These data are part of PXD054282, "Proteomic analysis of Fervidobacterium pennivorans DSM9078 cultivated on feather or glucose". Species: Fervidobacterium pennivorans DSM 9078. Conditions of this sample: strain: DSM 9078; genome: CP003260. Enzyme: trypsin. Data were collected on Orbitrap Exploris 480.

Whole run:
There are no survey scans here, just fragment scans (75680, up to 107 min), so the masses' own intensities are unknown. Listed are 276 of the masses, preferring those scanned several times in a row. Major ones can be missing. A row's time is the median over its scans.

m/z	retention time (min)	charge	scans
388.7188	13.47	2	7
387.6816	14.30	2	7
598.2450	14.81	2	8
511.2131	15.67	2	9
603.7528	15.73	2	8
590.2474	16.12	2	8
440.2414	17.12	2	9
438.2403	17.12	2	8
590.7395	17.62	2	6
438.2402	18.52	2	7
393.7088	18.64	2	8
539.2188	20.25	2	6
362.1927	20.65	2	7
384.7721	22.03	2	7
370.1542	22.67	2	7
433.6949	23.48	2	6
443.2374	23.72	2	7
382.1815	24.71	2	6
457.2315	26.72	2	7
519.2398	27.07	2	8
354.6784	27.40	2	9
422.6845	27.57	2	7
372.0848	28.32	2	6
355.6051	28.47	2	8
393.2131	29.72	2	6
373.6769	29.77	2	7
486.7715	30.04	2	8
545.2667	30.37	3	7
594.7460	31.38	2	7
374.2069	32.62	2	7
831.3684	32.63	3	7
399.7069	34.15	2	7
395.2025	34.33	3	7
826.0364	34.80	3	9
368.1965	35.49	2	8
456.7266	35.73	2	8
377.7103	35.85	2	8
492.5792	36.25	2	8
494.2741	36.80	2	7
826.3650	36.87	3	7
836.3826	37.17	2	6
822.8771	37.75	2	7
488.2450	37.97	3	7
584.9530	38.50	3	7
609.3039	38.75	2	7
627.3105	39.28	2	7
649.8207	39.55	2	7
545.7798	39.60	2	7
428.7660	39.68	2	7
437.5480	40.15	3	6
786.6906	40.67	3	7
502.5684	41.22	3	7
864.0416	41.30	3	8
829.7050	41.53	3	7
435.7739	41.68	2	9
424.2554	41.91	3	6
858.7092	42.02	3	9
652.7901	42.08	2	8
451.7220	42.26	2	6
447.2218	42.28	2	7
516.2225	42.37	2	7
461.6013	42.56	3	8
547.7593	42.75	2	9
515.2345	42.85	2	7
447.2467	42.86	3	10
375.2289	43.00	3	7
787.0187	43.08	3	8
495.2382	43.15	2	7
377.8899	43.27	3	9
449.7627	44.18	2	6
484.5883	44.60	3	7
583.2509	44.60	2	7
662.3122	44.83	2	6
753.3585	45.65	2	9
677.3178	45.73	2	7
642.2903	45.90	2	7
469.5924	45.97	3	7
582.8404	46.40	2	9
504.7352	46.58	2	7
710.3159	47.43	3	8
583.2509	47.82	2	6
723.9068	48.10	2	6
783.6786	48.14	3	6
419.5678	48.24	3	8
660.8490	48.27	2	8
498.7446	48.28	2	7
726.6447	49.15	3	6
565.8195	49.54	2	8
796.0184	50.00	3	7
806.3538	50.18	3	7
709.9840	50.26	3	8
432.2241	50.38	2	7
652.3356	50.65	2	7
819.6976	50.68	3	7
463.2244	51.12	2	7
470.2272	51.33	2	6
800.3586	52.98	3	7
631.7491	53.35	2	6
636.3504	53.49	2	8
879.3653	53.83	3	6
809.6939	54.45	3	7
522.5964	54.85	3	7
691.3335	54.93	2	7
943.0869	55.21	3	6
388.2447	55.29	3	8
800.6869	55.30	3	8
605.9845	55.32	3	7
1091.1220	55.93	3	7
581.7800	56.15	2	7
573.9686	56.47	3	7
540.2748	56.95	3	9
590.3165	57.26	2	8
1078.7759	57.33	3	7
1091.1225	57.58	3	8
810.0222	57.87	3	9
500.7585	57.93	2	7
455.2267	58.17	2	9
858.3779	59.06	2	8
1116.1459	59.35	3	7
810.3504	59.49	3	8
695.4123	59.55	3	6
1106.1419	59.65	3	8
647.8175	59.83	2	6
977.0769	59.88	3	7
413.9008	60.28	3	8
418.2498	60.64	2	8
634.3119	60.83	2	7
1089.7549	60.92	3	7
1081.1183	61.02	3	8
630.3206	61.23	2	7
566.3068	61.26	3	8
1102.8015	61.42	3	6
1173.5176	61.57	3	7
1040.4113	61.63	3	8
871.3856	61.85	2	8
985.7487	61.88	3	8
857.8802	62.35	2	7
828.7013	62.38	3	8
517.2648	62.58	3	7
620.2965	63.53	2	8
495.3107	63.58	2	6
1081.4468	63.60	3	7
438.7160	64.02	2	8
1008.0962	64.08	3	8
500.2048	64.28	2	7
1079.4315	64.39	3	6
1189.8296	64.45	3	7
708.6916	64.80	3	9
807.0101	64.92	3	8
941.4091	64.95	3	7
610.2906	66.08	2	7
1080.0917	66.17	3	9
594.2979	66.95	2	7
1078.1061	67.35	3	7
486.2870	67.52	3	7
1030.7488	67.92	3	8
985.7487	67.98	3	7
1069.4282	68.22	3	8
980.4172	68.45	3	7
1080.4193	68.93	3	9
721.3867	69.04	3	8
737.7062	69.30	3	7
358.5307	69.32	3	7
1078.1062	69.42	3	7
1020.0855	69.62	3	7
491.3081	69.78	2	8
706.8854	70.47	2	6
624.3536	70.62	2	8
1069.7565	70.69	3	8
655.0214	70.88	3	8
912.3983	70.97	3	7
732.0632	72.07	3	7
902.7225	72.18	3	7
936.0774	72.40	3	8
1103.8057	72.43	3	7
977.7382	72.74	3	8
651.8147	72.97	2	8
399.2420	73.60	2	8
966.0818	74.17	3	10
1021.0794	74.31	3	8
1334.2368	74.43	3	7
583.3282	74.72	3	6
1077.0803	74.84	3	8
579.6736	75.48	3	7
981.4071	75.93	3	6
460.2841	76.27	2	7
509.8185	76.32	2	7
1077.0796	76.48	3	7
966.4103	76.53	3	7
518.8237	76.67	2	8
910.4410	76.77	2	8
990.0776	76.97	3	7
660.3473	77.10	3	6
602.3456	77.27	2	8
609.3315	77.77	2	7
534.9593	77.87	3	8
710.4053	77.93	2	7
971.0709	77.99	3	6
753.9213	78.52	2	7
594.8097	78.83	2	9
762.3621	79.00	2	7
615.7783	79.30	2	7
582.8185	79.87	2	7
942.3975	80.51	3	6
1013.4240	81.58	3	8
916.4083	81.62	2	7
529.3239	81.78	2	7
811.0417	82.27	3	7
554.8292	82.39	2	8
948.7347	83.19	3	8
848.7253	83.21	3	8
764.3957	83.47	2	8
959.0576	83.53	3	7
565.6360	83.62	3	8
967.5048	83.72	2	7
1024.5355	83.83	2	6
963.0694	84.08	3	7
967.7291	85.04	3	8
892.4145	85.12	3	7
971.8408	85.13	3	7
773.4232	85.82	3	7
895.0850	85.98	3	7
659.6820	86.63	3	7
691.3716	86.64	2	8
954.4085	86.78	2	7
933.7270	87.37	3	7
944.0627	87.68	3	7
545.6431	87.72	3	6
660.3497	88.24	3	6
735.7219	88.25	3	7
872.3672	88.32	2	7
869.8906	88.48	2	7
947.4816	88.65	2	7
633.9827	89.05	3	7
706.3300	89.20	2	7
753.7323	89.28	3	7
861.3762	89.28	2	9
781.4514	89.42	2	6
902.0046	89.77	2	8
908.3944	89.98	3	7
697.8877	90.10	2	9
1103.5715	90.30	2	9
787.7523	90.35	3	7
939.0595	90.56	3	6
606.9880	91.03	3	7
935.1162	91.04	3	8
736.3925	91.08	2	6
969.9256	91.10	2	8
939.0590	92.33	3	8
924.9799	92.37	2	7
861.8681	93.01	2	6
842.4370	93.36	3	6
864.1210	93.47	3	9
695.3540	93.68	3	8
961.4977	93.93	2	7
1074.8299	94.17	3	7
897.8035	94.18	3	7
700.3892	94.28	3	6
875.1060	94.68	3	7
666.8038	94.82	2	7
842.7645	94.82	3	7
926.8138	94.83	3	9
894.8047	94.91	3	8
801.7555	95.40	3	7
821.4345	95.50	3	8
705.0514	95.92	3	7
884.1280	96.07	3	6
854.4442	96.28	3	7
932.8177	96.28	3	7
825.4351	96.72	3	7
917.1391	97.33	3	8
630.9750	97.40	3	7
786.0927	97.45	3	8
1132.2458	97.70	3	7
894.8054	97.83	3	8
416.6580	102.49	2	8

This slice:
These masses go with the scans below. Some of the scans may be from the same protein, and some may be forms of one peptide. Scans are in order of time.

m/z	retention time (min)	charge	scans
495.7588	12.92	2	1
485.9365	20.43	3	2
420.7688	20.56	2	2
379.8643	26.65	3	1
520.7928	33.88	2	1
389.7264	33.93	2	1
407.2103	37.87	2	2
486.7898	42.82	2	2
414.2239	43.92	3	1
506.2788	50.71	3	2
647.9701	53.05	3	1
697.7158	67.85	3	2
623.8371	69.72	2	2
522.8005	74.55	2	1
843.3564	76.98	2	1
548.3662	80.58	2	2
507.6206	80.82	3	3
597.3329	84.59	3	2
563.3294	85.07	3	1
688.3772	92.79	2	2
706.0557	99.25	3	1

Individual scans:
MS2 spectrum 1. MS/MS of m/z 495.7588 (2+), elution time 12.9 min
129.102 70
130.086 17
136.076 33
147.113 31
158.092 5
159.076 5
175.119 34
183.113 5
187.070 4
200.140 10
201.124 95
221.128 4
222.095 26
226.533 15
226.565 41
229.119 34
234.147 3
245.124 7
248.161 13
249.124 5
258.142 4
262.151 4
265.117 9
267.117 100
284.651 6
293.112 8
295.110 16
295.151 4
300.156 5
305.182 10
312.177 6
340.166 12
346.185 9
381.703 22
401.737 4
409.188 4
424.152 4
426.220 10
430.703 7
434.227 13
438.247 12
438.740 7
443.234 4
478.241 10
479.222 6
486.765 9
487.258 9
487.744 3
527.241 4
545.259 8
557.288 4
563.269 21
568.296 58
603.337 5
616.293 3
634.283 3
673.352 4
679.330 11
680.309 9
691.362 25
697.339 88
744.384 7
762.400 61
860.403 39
Hits:
1) DLAKEEGTK	near certain, 99%
From: Methyl-accepting chemotaxis protein (Ferpe_0367, H9UAG4)
Peak assignments: 129.102 [y1-H2O]; 130.086 [y1-NH3]; 147.113 [y1]; 201.124 [a2]; 229.119 [b2]; 248.161 [y2]; 300.156 [b3]; 305.182 [y3]; 346.185 [y6^2+]; 381.703 [y7^2+]; 434.227 [y4]; 438.247 [y8^2+]; 545.259 [y5-H2O]; 557.288 [b5]; 563.269 [y5]; 673.352 [y6-H2O]; 691.362 [y6]; 744.384 [y7-H2O]; 762.400 [y7]

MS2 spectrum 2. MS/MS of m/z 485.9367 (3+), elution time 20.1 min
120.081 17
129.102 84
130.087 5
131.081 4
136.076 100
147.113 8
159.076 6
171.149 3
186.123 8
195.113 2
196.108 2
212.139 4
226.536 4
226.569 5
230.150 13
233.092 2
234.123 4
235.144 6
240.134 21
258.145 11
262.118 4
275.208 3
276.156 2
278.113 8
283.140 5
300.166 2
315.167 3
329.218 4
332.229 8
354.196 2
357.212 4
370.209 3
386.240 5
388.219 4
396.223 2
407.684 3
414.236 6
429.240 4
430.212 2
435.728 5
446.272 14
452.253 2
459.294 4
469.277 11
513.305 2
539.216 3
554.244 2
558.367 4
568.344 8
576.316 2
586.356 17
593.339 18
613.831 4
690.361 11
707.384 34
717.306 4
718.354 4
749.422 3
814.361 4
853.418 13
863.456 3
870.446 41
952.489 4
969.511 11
Hits:
1) TKGTVVYNFNGKK	near certain, 99%
From: Methyl-accepting chemotaxis protein (Ferpe_0367, H9UAG4)
Peak assignments: 120.081 [Imm-F]; 129.102 [y1-H2O]; 130.087 [y1-NH3]; 131.081 [internal GT-CO]; 136.076 [Imm-Y]; 147.113 [y1]; 159.076 [internal GT]; 186.123 [internal KG]; 212.139 [b2-H2O]; 230.150 [b2]; 234.123 [internal NF-CO]; 235.144 [b5-H2O^2+]; 240.134 [internal GTV-H2O]; 258.145 [internal GTV]; 262.118 [internal NF]; 275.208 [y2]; 278.113 [internal YN]; 300.166 [internal NGK]; 332.229 [y3]; 354.196 [y6^2+]; 357.212 [internal GTVV]; 370.209 [b4-H2O]; 386.240 [internal KGTV]; 388.219 [b4]; 429.240 [y4-NH3]; 435.728 [y7^2+]; 446.272 [y4]; 452.253 [y12^3+]; 469.277 [b5-H2O]; 568.344 [b6-H2O]; 576.316 [y5-NH3]; 586.356 [b6]; 593.339 [y5]; 613.831 [y11^2+]; 690.361 [y6-NH3]; 707.384 [y6]; 749.422 [b7]; 853.418 [y7-NH3]; 863.456 [b8]; 870.446 [y7]; 952.489 [y8-NH3]; 969.511 [y8]

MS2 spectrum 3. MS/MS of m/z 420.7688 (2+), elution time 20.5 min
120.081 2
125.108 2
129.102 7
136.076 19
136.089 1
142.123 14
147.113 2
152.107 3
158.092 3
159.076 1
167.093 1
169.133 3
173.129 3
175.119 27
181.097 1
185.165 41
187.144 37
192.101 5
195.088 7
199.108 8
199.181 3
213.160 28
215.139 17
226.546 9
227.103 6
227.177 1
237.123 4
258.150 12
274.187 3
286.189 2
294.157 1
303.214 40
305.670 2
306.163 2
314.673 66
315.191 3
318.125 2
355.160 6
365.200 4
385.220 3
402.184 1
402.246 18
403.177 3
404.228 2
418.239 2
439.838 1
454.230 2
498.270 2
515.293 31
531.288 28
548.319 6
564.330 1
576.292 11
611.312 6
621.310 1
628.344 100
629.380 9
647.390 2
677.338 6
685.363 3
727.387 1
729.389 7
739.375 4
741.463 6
Hits:
1) VILPDKR	near certain, 99%
From: Methyl-accepting chemotaxis protein (Ferpe_0367, H9UAG4)
Peak assignments: 158.092 [y1-NH3]; 175.119 [y1]; 185.165 [a2]; 213.160 [b2]; 258.150 [y4^2+]; 286.189 [y2-NH3]; 303.214 [y2]; 418.239 [y3]; 498.270 [y4-NH3]; 515.293 [y4]; 741.463 [y6]

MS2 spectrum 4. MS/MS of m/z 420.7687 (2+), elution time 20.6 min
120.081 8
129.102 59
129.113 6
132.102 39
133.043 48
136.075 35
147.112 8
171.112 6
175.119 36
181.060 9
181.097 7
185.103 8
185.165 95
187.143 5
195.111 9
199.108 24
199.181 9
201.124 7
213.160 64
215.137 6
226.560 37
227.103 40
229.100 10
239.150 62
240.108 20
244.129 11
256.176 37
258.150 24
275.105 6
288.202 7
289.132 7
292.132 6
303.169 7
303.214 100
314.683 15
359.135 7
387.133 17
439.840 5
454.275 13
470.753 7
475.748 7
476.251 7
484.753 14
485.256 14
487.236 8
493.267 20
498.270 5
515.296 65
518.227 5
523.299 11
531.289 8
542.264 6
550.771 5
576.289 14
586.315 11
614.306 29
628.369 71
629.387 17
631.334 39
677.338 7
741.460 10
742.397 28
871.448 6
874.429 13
The same precursor as scan 3 and at about the same time. Shared peaks include that scan's b2, y1, y2, y4, y4^2+ and y6.
Hits:
1) VILPDKR	very likely, 95%
From: Methyl-accepting chemotaxis protein (Ferpe_0367, H9UAG4)
Peak assignments: 129.113 [Imm-R]; 175.119 [y1]; 185.165 [a2]; 213.160 [b2]; 258.150 [y4^2+]; 303.214 [y2]; 498.270 [y4-NH3]; 515.296 [y4]; 741.460 [y6]

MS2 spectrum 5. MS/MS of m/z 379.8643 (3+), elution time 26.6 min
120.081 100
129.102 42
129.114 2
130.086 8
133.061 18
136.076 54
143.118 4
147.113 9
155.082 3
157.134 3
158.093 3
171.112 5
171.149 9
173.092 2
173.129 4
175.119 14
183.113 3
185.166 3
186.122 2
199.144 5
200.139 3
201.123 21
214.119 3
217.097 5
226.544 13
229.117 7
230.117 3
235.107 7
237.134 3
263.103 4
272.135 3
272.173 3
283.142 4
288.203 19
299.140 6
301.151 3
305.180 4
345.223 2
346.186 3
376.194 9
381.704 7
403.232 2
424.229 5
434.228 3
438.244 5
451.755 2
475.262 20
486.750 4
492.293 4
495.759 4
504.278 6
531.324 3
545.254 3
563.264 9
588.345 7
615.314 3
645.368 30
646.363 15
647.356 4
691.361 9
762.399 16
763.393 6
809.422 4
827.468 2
Relative to scan 1, the neutral mass is about 147.07 Da heavier. Shared peaks include scan 1's y3, y4, y5, y6, y6^2+, y7, y7^2+ and y8^2+.
Hits:
1) FDLAKEEGTK	near certain, 99%
From: Methyl-accepting chemotaxis protein (Ferpe_0367, H9UAG4)
Peak assignments: 120.081 [Imm-F]; 129.102 [y1-H2O]; 130.086 [y1-NH3]; 147.113 [y1]; 235.107 [a2]; 263.103 [b2]; 305.180 [y3]; 346.186 [y6^2+]; 381.704 [y7^2+]; 434.228 [y4]; 438.244 [y8^2+]; 486.750 [y9-H2O^2+]; 495.759 [y9^2+]; 545.254 [y5-H2O]; 563.264 [y5]; 691.361 [y6]; 762.399 [y7]

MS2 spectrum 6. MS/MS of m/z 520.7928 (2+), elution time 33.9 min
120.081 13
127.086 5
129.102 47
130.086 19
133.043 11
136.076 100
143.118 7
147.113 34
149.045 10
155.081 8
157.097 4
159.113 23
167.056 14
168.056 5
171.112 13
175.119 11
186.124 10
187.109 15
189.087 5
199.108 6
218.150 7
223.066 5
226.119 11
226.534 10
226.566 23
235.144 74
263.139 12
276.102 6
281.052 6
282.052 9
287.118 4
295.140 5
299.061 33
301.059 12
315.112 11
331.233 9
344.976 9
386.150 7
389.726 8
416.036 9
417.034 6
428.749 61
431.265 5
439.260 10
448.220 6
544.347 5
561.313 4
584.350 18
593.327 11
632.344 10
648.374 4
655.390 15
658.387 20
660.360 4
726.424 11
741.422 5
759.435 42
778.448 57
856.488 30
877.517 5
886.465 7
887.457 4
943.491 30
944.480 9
Hits:
1) YVGKFDLAK	near certain, 99%
From: Methyl-accepting chemotaxis protein (Ferpe_0367, H9UAG4)
Peak assignments: 120.081 [Imm-F]; 129.102 [y1-H2O]; 130.086 [y1-NH3]; 136.076 [Imm-Y]; 147.113 [y1]; 218.150 [y2]; 235.144 [a2]; 263.139 [b2]; 331.233 [y3]; 389.726 [y7^2+]; 439.260 [y8^2+]; 448.220 [internal GKFD]; 593.327 [y5]; 778.448 [y7]; 877.517 [y8]

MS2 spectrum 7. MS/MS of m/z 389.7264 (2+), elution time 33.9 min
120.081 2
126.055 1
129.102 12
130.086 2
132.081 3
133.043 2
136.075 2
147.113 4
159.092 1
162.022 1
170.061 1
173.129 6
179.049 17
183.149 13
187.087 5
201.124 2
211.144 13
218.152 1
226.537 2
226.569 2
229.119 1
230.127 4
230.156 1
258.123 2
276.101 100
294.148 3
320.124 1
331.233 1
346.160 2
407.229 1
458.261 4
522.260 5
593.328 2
Compared with scan 6, the neutral mass is about 262.13 Da lighter. The peaks in common include that scan's y1, y2, y3 and y5.
Hits:
1) GKFDLAK	likely, 70%
From: Methyl-accepting chemotaxis protein (Ferpe_0367, H9UAG4), if the peptide is right
Peak assignments: 120.081 [Imm-F]; 129.102 [y1-H2O]; 130.086 [y1-NH3]; 147.113 [y1]; 201.124 [y2-NH3]; 218.152 [y2]; 331.233 [y3]; 593.328 [y5]

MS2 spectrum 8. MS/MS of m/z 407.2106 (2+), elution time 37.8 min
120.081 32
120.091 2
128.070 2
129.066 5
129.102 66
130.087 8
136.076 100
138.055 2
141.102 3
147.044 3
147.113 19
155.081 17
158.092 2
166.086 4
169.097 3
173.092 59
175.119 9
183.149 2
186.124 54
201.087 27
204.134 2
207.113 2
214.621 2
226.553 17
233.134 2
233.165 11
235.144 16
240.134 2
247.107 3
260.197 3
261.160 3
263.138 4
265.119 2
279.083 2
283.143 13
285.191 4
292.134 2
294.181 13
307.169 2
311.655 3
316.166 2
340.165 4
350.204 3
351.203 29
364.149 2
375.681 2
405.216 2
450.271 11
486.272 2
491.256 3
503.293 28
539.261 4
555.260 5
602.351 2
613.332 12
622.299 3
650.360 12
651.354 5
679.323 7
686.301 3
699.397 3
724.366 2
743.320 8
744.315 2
Hits:
1) AEYVGKF	very likely, 95%
From: Methyl-accepting chemotaxis protein (Ferpe_0367, H9UAG4)
Peak assignments: 120.081 [Imm-F]; 136.076 [Imm-Y]; 166.086 [y1]; 173.092 [a2]; 186.124 [internal GK]; 201.087 [b2]; 235.144 [internal YV-CO]; 263.138 [internal YV]; 285.191 [internal VGK]; 294.181 [y2]; 307.169 [y5^2+]; 351.203 [y3]; 364.149 [b3]; 450.271 [y4]; 613.332 [y5]; 724.366 [y6-H2O]

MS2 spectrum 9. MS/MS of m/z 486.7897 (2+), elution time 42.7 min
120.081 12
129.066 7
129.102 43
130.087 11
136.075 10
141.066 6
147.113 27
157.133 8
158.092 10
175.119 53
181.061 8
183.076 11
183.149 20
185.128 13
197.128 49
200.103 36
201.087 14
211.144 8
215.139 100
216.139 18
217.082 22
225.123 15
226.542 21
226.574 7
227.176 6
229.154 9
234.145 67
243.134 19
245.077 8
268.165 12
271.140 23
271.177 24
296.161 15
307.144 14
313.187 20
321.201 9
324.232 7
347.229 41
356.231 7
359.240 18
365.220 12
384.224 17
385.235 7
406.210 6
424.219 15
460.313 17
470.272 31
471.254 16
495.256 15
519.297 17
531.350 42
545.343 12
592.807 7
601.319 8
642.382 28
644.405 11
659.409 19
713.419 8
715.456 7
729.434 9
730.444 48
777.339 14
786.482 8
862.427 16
Hits:
1) ELAQAIISK	near certain, 99%
From: Methyl-accepting chemotaxis protein (Ferpe_0367, H9UAG4)
Peak assignments: 129.102 [y1-H2O]; 130.087 [y1-NH3]; 147.113 [y1]; 157.133 [internal LA-CO]; 185.128 [internal LA]; 200.103 [internal AQ]; 215.139 [a2]; 225.123 [b2-H2O]; 227.176 [internal II]; 234.145 [y2]; 243.134 [b2]; 271.140 [internal AQA]; 296.161 [b3-H2O]; 313.187 [internal LAQ]; 321.201 [y6-H2O^2+]; 347.229 [y3]; 384.224 [internal LAQA]; 424.219 [b4-H2O]; 460.313 [y4]; 495.256 [b5-H2O]; 531.350 [y5]; 642.382 [y6-NH3]; 659.409 [y6]; 713.419 [y7-NH3]; 730.444 [y7]

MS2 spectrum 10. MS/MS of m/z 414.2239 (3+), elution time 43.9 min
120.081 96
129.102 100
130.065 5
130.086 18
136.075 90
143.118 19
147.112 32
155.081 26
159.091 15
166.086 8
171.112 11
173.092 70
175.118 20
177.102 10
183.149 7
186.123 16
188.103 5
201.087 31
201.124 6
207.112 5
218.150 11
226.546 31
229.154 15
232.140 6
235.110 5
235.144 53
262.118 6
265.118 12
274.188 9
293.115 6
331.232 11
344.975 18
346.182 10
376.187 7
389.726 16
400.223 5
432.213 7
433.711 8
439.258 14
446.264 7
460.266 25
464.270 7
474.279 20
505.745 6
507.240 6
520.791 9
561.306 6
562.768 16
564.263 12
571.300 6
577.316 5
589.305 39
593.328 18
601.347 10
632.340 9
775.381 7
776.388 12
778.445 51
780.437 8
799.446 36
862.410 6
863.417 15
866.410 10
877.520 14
Against scan 6, this peptide measures about 200.08 Da heavier. Shared peaks include that scan's y1, y2, y3, y5, y7, y7^2+, y8 and y8^2+.
Hits:
1) AEYVGKFDLAK	near certain, 99%
From: Methyl-accepting chemotaxis protein (Ferpe_0367, H9UAG4)
Peak assignments: 120.081 [Imm-F]; 129.102 [y1-H2O]; 130.086 [y1-NH3]; 136.075 [Imm-Y]; 147.112 [y1]; 173.092 [a2]; 186.123 [internal GK]; 201.087 [b2]; 201.124 [y2-NH3]; 218.150 [y2]; 265.118 [internal EY-CO]; 293.115 [internal EY]; 331.232 [y3]; 376.187 [internal FDL]; 389.726 [y7^2+]; 439.258 [y8^2+]; 446.264 [y4]; 520.791 [y9^2+]; 593.328 [y5]; 778.445 [y7]; 877.520 [y8]
Probable second peptide in the scan: LGGFSWDKNGR/3 at m/z 412.88, with 171.112 [b2]; 175.118 [y1]; 232.140 [y2]; 346.182 [y3]; 474.279 [y4]; 589.305 [y5]; 775.381 [y6]; 862.410 [y7]

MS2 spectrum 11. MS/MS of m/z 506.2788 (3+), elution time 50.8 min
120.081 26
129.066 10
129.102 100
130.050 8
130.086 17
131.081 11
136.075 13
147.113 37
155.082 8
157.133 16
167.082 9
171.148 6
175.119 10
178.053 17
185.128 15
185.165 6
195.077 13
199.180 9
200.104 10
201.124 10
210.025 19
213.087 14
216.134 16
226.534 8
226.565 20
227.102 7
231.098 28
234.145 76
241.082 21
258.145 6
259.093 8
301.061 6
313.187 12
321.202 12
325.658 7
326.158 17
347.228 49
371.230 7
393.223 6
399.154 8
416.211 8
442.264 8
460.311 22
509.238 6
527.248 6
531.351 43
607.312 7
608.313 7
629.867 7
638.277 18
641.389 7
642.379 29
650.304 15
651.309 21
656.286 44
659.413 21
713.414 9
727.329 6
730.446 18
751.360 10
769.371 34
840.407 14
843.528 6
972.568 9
Compared with scan 9, the neutral mass is about 544.25 Da heavier. Recurring here: that scan's y1, y2, y3, y4, y5, y6 and y7.
Hits:
1) EEGTKELAQAIISK	near certain, 99%
From: Methyl-accepting chemotaxis protein (Ferpe_0367, H9UAG4)
Peak assignments: 129.102 [y1-H2O]; 130.086 [y1-NH3]; 147.113 [y1]; 157.133 [internal LA-CO]; 185.128 [internal LA]; 200.104 [internal AQ]; 201.124 [internal IS]; 216.134 [y2-H2O]; 231.098 [a2]; 234.145 [y2]; 241.082 [b2-H2O]; 258.145 [internal KE]; 259.093 [b2]; 313.187 [internal LAQ]; 321.202 [y6-H2O^2+]; 347.228 [y3]; 371.230 [internal KEL]; 399.154 [b4-H2O]; 416.211 [internal EGTK]; 442.264 [internal KELA]; 460.311 [y4]; 527.248 [b5-H2O]; 531.351 [y5]; 629.867 [y12^2+]; 642.379 [y6-NH3]; 656.286 [b6-H2O]; 659.413 [y6]; 713.414 [y7-NH3]; 730.446 [y7]; 769.371 [b7-H2O]; 840.407 [b8-H2O]; 843.528 [y8]; 972.568 [y9]

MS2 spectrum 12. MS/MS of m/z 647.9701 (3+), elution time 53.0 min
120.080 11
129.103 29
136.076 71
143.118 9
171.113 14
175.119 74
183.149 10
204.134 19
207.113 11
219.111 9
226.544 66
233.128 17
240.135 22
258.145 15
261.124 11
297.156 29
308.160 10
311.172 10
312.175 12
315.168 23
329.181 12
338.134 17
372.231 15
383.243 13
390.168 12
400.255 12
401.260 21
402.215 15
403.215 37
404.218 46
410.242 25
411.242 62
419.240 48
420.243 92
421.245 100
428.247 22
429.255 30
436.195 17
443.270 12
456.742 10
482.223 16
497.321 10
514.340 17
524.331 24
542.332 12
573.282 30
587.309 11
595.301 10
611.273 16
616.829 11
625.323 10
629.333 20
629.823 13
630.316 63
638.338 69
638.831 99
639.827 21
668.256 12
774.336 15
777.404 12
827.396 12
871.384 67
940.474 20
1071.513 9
Hits:
1) KKEYDIYMPYEYDGK	near certain, 99%
From: Methyl-accepting chemotaxis protein (Ferpe_0367, H9UAG4)
Peak assignments: 129.103 [b2^2+]; 136.076 [Imm-Y]; 204.134 [y2]; 436.195 [y7^2+]; 482.223 [y4]; 611.273 [y5]; 774.336 [y6]; 777.404 [b6]; 871.384 [y7]; 940.474 [b7]; 1071.513 [b8]

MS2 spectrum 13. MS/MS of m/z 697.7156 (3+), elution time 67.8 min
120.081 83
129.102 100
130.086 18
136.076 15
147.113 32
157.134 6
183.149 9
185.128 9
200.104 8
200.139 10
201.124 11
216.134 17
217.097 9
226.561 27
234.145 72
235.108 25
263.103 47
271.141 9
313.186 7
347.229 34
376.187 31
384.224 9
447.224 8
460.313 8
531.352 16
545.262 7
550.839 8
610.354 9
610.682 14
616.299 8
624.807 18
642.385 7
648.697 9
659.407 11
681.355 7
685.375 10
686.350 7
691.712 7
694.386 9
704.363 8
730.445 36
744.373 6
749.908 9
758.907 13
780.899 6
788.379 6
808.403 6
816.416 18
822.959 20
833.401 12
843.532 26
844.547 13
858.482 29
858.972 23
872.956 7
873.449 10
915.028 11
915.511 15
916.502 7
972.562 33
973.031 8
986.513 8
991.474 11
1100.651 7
Compared with scan 11, the neutral mass is about 574.31 Da heavier. Shared peaks include scan 11's y2, y3, y4, y5, y6, y7, y8 and y9. Moved by the same mass: that scan's b2 to 833.401 (b7 here).
Hits:
1) FDLAKEEGTKELAQAIISK	near certain, 99%
From: Methyl-accepting chemotaxis protein (Ferpe_0367, H9UAG4)
Peak assignments: 120.081 [Imm-F]; 129.102 [y1-H2O]; 130.086 [y1-NH3]; 147.113 [y1]; 157.134 [internal LA-CO]; 185.128 [internal LA]; 200.104 [internal AQ]; 200.139 [internal AK]; 201.124 [internal IS]; 216.134 [y2-H2O]; 234.145 [y2]; 235.108 [a2]; 263.103 [b2]; 271.141 [internal AQA]; 313.186 [internal LAQ]; 347.229 [y3]; 376.187 [b3]; 384.224 [internal LAQA]; 447.224 [b4]; 460.313 [y4]; 531.352 [y5]; 550.839 [y10^2+]; 610.354 [y17^3+]; 610.682 [y17^3+ 13C]; 616.299 [b11-NH3^2+]; 624.807 [b11^2+]; 642.385 [y6-NH3]; 648.697 [y18^3+]; 659.407 [y6]; 681.355 [b12^2+]; 686.350 [b6-H2O]; 691.712 [precursor-H2O^3+]; 694.386 [y13^2+]; 704.363 [b6]; 730.445 [y7]; 749.908 [y14-H2O^2+]; 758.907 [y14^2+]; 780.899 [b14^2+]; 816.416 [b15^2+]; 822.959 [y15^2+]; 833.401 [b7]; 843.532 [y8]; 858.482 [y16^2+]; 872.956 [b16^2+]; 915.028 [y17^2+]; 972.562 [y9]; 973.031 [b18^2+]; 991.474 [b9]; 1100.651 [y10]

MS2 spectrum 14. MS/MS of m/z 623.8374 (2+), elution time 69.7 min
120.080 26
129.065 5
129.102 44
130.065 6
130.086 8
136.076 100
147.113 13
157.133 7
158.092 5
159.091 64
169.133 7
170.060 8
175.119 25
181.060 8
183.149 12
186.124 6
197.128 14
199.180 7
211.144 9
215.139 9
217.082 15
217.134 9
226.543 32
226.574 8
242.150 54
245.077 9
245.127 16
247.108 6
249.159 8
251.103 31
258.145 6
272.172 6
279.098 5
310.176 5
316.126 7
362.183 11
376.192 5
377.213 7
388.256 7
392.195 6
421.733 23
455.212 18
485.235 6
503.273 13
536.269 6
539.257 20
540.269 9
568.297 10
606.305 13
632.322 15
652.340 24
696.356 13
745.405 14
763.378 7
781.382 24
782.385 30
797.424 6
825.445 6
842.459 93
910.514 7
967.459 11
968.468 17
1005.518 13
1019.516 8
Hits:
1) AGLYPLEDLQK	near certain, 99%
From: Methyl-accepting chemotaxis protein (Ferpe_0367, H9UAG4)
Peak assignments: 129.065 [b2]; 129.102 [y1-H2O]; 130.086 [y1-NH3]; 136.076 [Imm-Y]; 147.113 [y1]; 242.150 [b3]; 258.145 [y2-NH3]; 388.256 [y3]; 421.733 [y7^2+]; 455.212 [internal PLED]; 503.273 [y4]; 568.297 [internal PLEDL]; 632.322 [y5]; 696.356 [internal PLEDLQ]; 745.405 [y6]; 842.459 [y7]; 1005.518 [y8]

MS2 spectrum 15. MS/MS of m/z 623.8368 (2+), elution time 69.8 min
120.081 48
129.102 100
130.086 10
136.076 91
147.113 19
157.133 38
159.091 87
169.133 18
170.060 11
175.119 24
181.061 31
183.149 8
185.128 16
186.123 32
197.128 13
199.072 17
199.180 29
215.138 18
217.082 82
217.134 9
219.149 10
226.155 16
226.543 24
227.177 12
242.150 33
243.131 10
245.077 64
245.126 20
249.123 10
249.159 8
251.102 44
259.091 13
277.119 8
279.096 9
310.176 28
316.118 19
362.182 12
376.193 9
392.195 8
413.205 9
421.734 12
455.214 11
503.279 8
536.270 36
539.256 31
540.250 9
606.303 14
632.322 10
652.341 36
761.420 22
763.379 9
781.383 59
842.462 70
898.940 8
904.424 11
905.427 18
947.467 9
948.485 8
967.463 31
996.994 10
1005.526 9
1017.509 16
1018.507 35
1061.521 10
Same precursor as scan 14 and at about the same time. Shared peaks include that scan's b3, y1, y4, y5, y7, y7^2+ and y8.
Hits:
1) AGLYPLEDLQK	likely, 75%
From: Methyl-accepting chemotaxis protein (Ferpe_0367, H9UAG4), if the peptide is right
Peak assignments: 129.102 [y1-H2O]; 130.086 [y1-NH3]; 136.076 [Imm-Y]; 147.113 [y1]; 242.150 [b3]; 421.734 [y7^2+]; 503.279 [y4]; 632.322 [y5]; 842.462 [y7]; 1005.526 [y8]

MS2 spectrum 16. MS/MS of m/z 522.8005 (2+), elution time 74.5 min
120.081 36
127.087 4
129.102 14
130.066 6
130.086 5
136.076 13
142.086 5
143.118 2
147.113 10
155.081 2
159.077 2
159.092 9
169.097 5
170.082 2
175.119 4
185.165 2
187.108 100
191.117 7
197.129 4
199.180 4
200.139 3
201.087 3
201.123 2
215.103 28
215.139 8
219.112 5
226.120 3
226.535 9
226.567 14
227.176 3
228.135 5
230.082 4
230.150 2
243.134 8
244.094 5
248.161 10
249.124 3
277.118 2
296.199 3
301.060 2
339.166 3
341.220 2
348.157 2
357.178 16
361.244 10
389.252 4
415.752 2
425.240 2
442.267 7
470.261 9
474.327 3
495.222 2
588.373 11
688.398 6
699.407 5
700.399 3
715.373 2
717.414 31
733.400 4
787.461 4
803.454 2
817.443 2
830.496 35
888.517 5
Hits:
1) DVIENILTK	near certain, 99%
From: Methyl-accepting chemotaxis protein (Ferpe_0367, H9UAG4)
Peak assignments: 129.102 [y1-H2O]; 130.086 [y1-NH3]; 147.113 [y1]; 187.108 [a2]; 197.129 [internal LT-H2O]; 199.180 [internal IL-CO]; 200.139 [internal NI-CO]; 215.103 [b2]; 215.139 [internal LT]; 227.176 [internal IL]; 228.135 [internal NI]; 230.150 [y2-H2O]; 243.134 [internal IE]; 244.094 [internal EN]; 248.161 [y2]; 339.166 [internal IEN-H2O]; 341.220 [internal NIL]; 357.178 [internal IEN]; 361.244 [y3]; 415.752 [y7^2+]; 442.267 [internal NILT]; 470.261 [internal IENI]; 474.327 [y4]; 588.373 [y5]; 699.407 [y6-H2O]; 717.414 [y6]; 830.496 [y7]

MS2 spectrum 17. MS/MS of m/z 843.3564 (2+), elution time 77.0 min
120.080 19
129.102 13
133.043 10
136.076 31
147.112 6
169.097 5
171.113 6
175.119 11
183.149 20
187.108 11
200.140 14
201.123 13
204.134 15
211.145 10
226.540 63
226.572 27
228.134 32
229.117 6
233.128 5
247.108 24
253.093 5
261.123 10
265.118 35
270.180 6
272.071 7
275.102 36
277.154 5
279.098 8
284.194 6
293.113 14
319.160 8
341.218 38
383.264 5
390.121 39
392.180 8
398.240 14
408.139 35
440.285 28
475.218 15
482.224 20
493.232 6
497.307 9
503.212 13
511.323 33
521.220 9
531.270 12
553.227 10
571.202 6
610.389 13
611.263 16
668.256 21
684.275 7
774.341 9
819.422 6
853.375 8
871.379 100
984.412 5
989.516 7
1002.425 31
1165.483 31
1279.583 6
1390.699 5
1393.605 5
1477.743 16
Against scan 12, the neutral mass is about 256.19 Da lighter. Recurring here: scan 12's y2, y4, y5, y6 and y7. Moved by the same mass: scan 12's b6 to 521.220 (b4 here), b7 to 684.275 (b5 here).
Hits:
1) EYDIYMPYEYDGK	near certain, 99%
From: Methyl-accepting chemotaxis protein (Ferpe_0367, H9UAG4)
Peak assignments: 129.102 [y1-H2O]; 136.076 [Imm-Y]; 147.112 [y1]; 187.108 [y2-NH3]; 201.123 [internal DI-CO]; 204.134 [y2]; 229.117 [internal DI]; 233.128 [internal PY-CO]; 261.123 [internal PY]; 265.118 [a2]; 275.102 [b2-H2O]; 277.154 [internal IY]; 279.098 [internal YD]; 293.113 [b2]; 319.160 [y3]; 392.180 [internal YDI]; 408.139 [b3]; 482.224 [y4]; 503.212 [b4-H2O]; 521.220 [b4]; 553.227 [internal PYEY]; 571.202 [internal YEYD]; 611.263 [y5]; 668.256 [internal PYEYD]; 684.275 [b5]; 774.341 [y6]; 853.375 [y7-H2O]; 871.379 [y7]; 984.412 [y8-H2O]; 1002.425 [y8]; 1165.483 [y9]; 1393.605 [y11]

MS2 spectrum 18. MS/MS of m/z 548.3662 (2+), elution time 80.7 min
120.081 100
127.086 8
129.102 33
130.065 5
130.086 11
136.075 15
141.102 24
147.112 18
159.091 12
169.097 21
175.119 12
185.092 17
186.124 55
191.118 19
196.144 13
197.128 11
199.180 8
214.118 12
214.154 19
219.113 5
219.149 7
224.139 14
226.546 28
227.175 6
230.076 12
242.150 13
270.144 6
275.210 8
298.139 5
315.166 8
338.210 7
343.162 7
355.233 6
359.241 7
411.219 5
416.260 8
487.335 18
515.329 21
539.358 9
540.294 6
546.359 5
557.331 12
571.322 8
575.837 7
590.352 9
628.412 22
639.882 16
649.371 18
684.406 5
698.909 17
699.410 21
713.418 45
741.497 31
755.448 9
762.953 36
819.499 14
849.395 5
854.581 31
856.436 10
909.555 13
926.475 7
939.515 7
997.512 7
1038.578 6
Hits:
1) QLILIVAAVR	near certain, 99%
From: Methyl-accepting chemotaxis protein (Ferpe_0367, H9UAG4)
Peak assignments: 175.119 [y1]; 214.154 [a2]; 224.139 [b2-H2O]; 242.150 [b2]; 338.210 [b3-NH3]; 355.233 [b3]; 416.260 [y4]; 515.329 [y5]; 539.358 [precursor-H2O^2+]; 628.412 [y6]; 741.497 [y7]; 854.581 [y8]

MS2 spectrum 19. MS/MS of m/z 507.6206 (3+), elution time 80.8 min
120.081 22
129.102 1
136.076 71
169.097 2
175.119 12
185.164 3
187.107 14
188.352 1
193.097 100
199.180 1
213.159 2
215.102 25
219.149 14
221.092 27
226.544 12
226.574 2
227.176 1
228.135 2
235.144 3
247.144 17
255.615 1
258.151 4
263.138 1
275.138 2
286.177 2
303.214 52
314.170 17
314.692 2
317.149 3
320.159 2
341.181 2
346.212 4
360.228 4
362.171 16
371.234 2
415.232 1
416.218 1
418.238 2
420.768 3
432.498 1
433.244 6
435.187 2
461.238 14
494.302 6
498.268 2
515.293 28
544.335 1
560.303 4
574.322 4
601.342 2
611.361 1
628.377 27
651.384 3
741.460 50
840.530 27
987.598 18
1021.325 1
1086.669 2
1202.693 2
Compared with scan 3, the neutral mass is about 680.32 Da heavier. Recurring here: that scan's y1, y2, y3, y4, y4^2+ and y6.
Hits:
1) GYVDVFVILPDKR	near certain, 99%
From: Methyl-accepting chemotaxis protein (Ferpe_0367, H9UAG4)
Peak assignments: 120.081 [Imm-F]; 136.076 [Imm-Y]; 175.119 [y1]; 185.164 [internal VI-CO]; 187.107 [internal VD-CO]; 193.097 [a2]; 199.180 [internal IL-CO]; 213.159 [internal VI]; 215.102 [internal VD]; 219.149 [internal VF-CO]; 221.092 [b2]; 227.176 [internal IL]; 235.144 [internal YV-CO]; 247.144 [internal VF]; 258.151 [y4^2+]; 263.138 [internal YV]; 303.214 [y2]; 314.170 [internal VDV]; 314.692 [y5^2+]; 320.159 [b3]; 341.181 [internal PDK]; 346.212 [internal VFV]; 360.228 [internal FVI]; 362.171 [internal DVF]; 371.234 [y6^2+]; 418.238 [y3]; 420.768 [y7^2+]; 435.187 [b4]; 461.238 [internal VDVF]; 494.302 [y8^2+]; 498.268 [y4-NH3]; 515.293 [y4]; 628.377 [y5]; 741.460 [y6]; 840.530 [y7]; 987.598 [y8]; 1086.669 [y9]

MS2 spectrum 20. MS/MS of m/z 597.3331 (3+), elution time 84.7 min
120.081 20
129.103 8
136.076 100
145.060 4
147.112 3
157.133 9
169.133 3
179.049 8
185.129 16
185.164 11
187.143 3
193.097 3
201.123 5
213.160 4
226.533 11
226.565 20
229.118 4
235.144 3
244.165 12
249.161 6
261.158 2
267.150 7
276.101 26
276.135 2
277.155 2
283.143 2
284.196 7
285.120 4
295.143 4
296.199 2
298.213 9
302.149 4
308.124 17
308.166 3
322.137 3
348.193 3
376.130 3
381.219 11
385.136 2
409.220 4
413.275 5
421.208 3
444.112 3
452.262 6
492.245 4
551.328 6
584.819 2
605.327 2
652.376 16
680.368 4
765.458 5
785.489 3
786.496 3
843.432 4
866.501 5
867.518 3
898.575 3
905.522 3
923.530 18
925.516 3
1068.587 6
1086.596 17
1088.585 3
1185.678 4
Hits:
1) SGYLALVYGTLTVAHPK	near certain, 99%
From: Methyl-accepting chemotaxis protein (Ferpe_0367, H9UAG4)
Peak assignments: 129.103 [y1-H2O]; 136.076 [Imm-Y]; 145.060 [b2]; 147.112 [y1]; 157.133 [internal LA-CO]; 185.129 [internal LA]; 185.164 [internal LV-CO]; 201.123 [internal TV]; 213.160 [internal LV]; 244.165 [y2]; 249.161 [internal YL-CO]; 277.155 [internal YL]; 284.196 [internal ALV]; 298.213 [internal LAL]; 308.124 [b3]; 322.137 [internal YGT]; 348.193 [internal YLA]; 381.219 [y3]; 409.220 [internal TVAH]; 421.208 [b4]; 452.262 [y4]; 492.245 [b5]; 551.328 [y5]; 584.819 [y11-NH3^2+]; 605.327 [b6]; 652.376 [y6]; 765.458 [y7]; 866.501 [y8]; 905.522 [y9-H2O]; 923.530 [y9]; 1068.587 [y10-H2O]; 1086.596 [y10]

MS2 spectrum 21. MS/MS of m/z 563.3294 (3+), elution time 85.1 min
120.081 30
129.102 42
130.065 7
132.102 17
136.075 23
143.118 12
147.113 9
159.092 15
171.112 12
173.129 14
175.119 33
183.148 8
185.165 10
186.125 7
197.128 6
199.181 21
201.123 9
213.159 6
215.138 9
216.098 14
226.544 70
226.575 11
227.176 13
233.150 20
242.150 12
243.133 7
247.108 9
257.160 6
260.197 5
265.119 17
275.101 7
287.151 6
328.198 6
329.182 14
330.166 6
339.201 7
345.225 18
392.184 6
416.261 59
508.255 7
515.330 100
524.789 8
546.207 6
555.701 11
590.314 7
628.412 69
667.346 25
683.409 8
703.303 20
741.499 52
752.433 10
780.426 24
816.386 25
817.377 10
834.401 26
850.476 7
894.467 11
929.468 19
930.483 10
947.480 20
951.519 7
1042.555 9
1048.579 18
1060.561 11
Relative to scan 18, the neutral mass is about 592.25 Da heavier. The peaks in common include that scan's y1, y4, y5, y6 and y7. Moved by the same mass: scan 18's b2 to 834.401 (b7 here), b3 to 947.480 (b8 here).
Hits:
1) EYDGKQLILIVAAVR	near certain, 99%
From: Methyl-accepting chemotaxis protein (Ferpe_0367, H9UAG4)
Peak assignments: 136.075 [Imm-Y]; 143.118 [internal VA-CO]; 171.112 [internal VA]; 175.119 [y1]; 185.165 [internal IV-CO]; 186.125 [internal GK]; 199.181 [internal LI-CO]; 213.159 [internal IV]; 227.176 [internal LI]; 242.150 [internal QL]; 257.160 [y2-NH3]; 265.119 [a2]; 275.101 [b2-H2O]; 328.198 [y3-NH3]; 345.225 [y3]; 416.261 [y4]; 515.330 [y5]; 628.412 [y6]; 703.303 [b6-H2O]; 741.499 [y7]; 816.386 [b7-H2O]; 817.377 [b7-NH3]; 834.401 [b7]; 929.468 [b8-H2O]; 947.480 [b8]; 1042.555 [b9-H2O]; 1060.561 [b9]

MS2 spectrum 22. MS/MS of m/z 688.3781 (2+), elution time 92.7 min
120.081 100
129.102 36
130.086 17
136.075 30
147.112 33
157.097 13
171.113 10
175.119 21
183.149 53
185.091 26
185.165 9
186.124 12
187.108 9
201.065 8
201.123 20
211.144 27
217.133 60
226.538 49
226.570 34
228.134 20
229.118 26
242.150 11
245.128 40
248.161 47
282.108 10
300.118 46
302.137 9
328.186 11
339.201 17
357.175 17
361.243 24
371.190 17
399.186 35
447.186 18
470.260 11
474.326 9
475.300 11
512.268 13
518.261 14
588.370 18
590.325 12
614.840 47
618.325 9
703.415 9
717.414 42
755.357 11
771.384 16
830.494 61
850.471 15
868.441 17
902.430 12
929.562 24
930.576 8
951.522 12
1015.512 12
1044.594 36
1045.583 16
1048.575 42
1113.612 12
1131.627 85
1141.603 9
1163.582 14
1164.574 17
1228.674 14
Relative to scan 16, the neutral mass is about 331.16 Da heavier. The peaks in common include that scan's y1, y2, y3, y4, y5, y6 and y7.
Hits:
1) FPSDVIENILTK	near certain, 99%
From: Methyl-accepting chemotaxis protein (Ferpe_0367, H9UAG4)
Peak assignments: 120.081 [Imm-F]; 129.102 [y1-H2O]; 130.086 [y1-NH3]; 147.112 [y1]; 157.097 [internal PS-CO]; 185.091 [internal PS]; 217.133 [a2]; 228.134 [internal NI]; 245.128 [b2]; 248.161 [y2]; 282.108 [internal PSD-H2O]; 300.118 [internal PSD]; 328.186 [internal DVI]; 357.175 [internal IEN]; 361.243 [y3]; 399.186 [internal PSDV]; 447.186 [b4]; 470.260 [internal IENI]; 474.326 [y4]; 512.268 [internal PSDVI]; 588.370 [y5]; 614.840 [y11^2+]; 717.414 [y6]; 830.494 [y7]; 902.430 [b8]; 929.562 [y8]; 1015.512 [b9]; 1044.594 [y9]; 1113.612 [y10-H2O]; 1131.627 [y10]; 1228.674 [y11]

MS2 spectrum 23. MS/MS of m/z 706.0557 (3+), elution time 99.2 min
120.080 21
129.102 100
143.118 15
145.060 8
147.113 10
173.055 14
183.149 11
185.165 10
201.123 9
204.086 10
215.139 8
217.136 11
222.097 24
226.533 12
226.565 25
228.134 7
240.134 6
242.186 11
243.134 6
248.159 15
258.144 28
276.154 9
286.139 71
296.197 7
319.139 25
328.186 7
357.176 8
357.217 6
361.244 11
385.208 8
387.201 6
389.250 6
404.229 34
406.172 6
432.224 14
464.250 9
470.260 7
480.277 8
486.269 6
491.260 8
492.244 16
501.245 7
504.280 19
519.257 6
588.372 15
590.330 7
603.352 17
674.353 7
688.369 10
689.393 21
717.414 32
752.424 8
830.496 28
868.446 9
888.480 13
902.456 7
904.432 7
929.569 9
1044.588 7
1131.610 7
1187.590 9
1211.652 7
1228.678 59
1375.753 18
Relative to scan 22, this peptide measures about 740.40 Da heavier. Recurring here: that scan's y2, y3, y5, y6, y7, y8, y9 and y11. Moved by the same mass: that scan's b4 to 1187.590 (b11 here).
Hits:
1) DGLVDIKFPSDVIENILTK	near certain, 99%
From: Methyl-accepting chemotaxis protein (Ferpe_0367, H9UAG4)
Peak assignments: 120.080 [Imm-F]; 129.102 [y1-H2O]; 145.060 [a2]; 147.113 [y1]; 173.055 [b2]; 215.139 [internal LT]; 228.134 [internal NI]; 242.186 [internal IK]; 243.134 [internal IE]; 248.159 [y2]; 258.144 [a3]; 286.139 [b3]; 328.186 [internal LVD]; 357.176 [internal IEN]; 361.244 [y3]; 385.208 [b4]; 470.260 [internal IENI]; 504.280 [internal DIKF]; 588.372 [y5]; 688.369 [y12^2+]; 717.414 [y6]; 752.424 [y13^2+]; 830.496 [y7]; 888.480 [b8]; 929.569 [y8]; 1044.588 [y9]; 1187.590 [b11]; 1211.652 [y11-NH3]; 1228.678 [y11]; 1375.753 [y12]

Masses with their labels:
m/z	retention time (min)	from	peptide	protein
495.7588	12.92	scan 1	DLAKEEGTK	Methyl-accepting chemotaxis protein (H9UAG4)
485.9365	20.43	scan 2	TKGTVVYNFNGKK	Methyl-accepting chemotaxis protein (H9UAG4)
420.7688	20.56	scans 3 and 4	VILPDKR	Methyl-accepting chemotaxis protein (H9UAG4)
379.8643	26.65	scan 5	FDLAKEEGTK	Methyl-accepting chemotaxis protein (H9UAG4)
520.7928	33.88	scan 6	YVGKFDLAK	Methyl-accepting chemotaxis protein (H9UAG4)
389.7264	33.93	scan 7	GKFDLAK (uncertain)	Methyl-accepting chemotaxis protein (H9UAG4), if the peptide is right
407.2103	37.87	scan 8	AEYVGKF	Methyl-accepting chemotaxis protein (H9UAG4)
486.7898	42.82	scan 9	ELAQAIISK	Methyl-accepting chemotaxis protein (H9UAG4)
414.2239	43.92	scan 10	AEYVGKFDLAK	Methyl-accepting chemotaxis protein (H9UAG4)
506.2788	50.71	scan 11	EEGTKELAQAIISK	Methyl-accepting chemotaxis protein (H9UAG4)
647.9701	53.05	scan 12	KKEYDIYMPYEYDGK	Methyl-accepting chemotaxis protein (H9UAG4)
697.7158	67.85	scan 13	FDLAKEEGTKELAQAIISK	Methyl-accepting chemotaxis protein (H9UAG4)
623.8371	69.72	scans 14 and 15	AGLYPLEDLQK	Methyl-accepting chemotaxis protein (H9UAG4)
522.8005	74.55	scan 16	DVIENILTK	Methyl-accepting chemotaxis protein (H9UAG4)
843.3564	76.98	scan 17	EYDIYMPYEYDGK	Methyl-accepting chemotaxis protein (H9UAG4)
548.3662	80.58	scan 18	QLILIVAAVR	Methyl-accepting chemotaxis protein (H9UAG4)
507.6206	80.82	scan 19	GYVDVFVILPDKR	Methyl-accepting chemotaxis protein (H9UAG4)
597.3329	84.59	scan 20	SGYLALVYGTLTVAHPK	Methyl-accepting chemotaxis protein (H9UAG4)
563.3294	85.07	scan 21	EYDGKQLILIVAAVR	Methyl-accepting chemotaxis protein (H9UAG4)
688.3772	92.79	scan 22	FPSDVIENILTK	Methyl-accepting chemotaxis protein (H9UAG4)
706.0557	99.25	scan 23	DGLVDIKFPSDVIENILTK	Methyl-accepting chemotaxis protein (H9UAG4)

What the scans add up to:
- Scans 1, 2, 3, 4, 5, 6, 8, 9, 10, 11, 12, 13, 14, 16, 17, 18, 19, 20, 21, 22 and 23: 20 peptides of Methyl-accepting chemotaxis protein (Ferpe_0367, H9UAG4). These scans cover residues 104-116, 121-164, 175-185 and 195-249 of its 662 residues. Scans 7 and 15 may belong here too.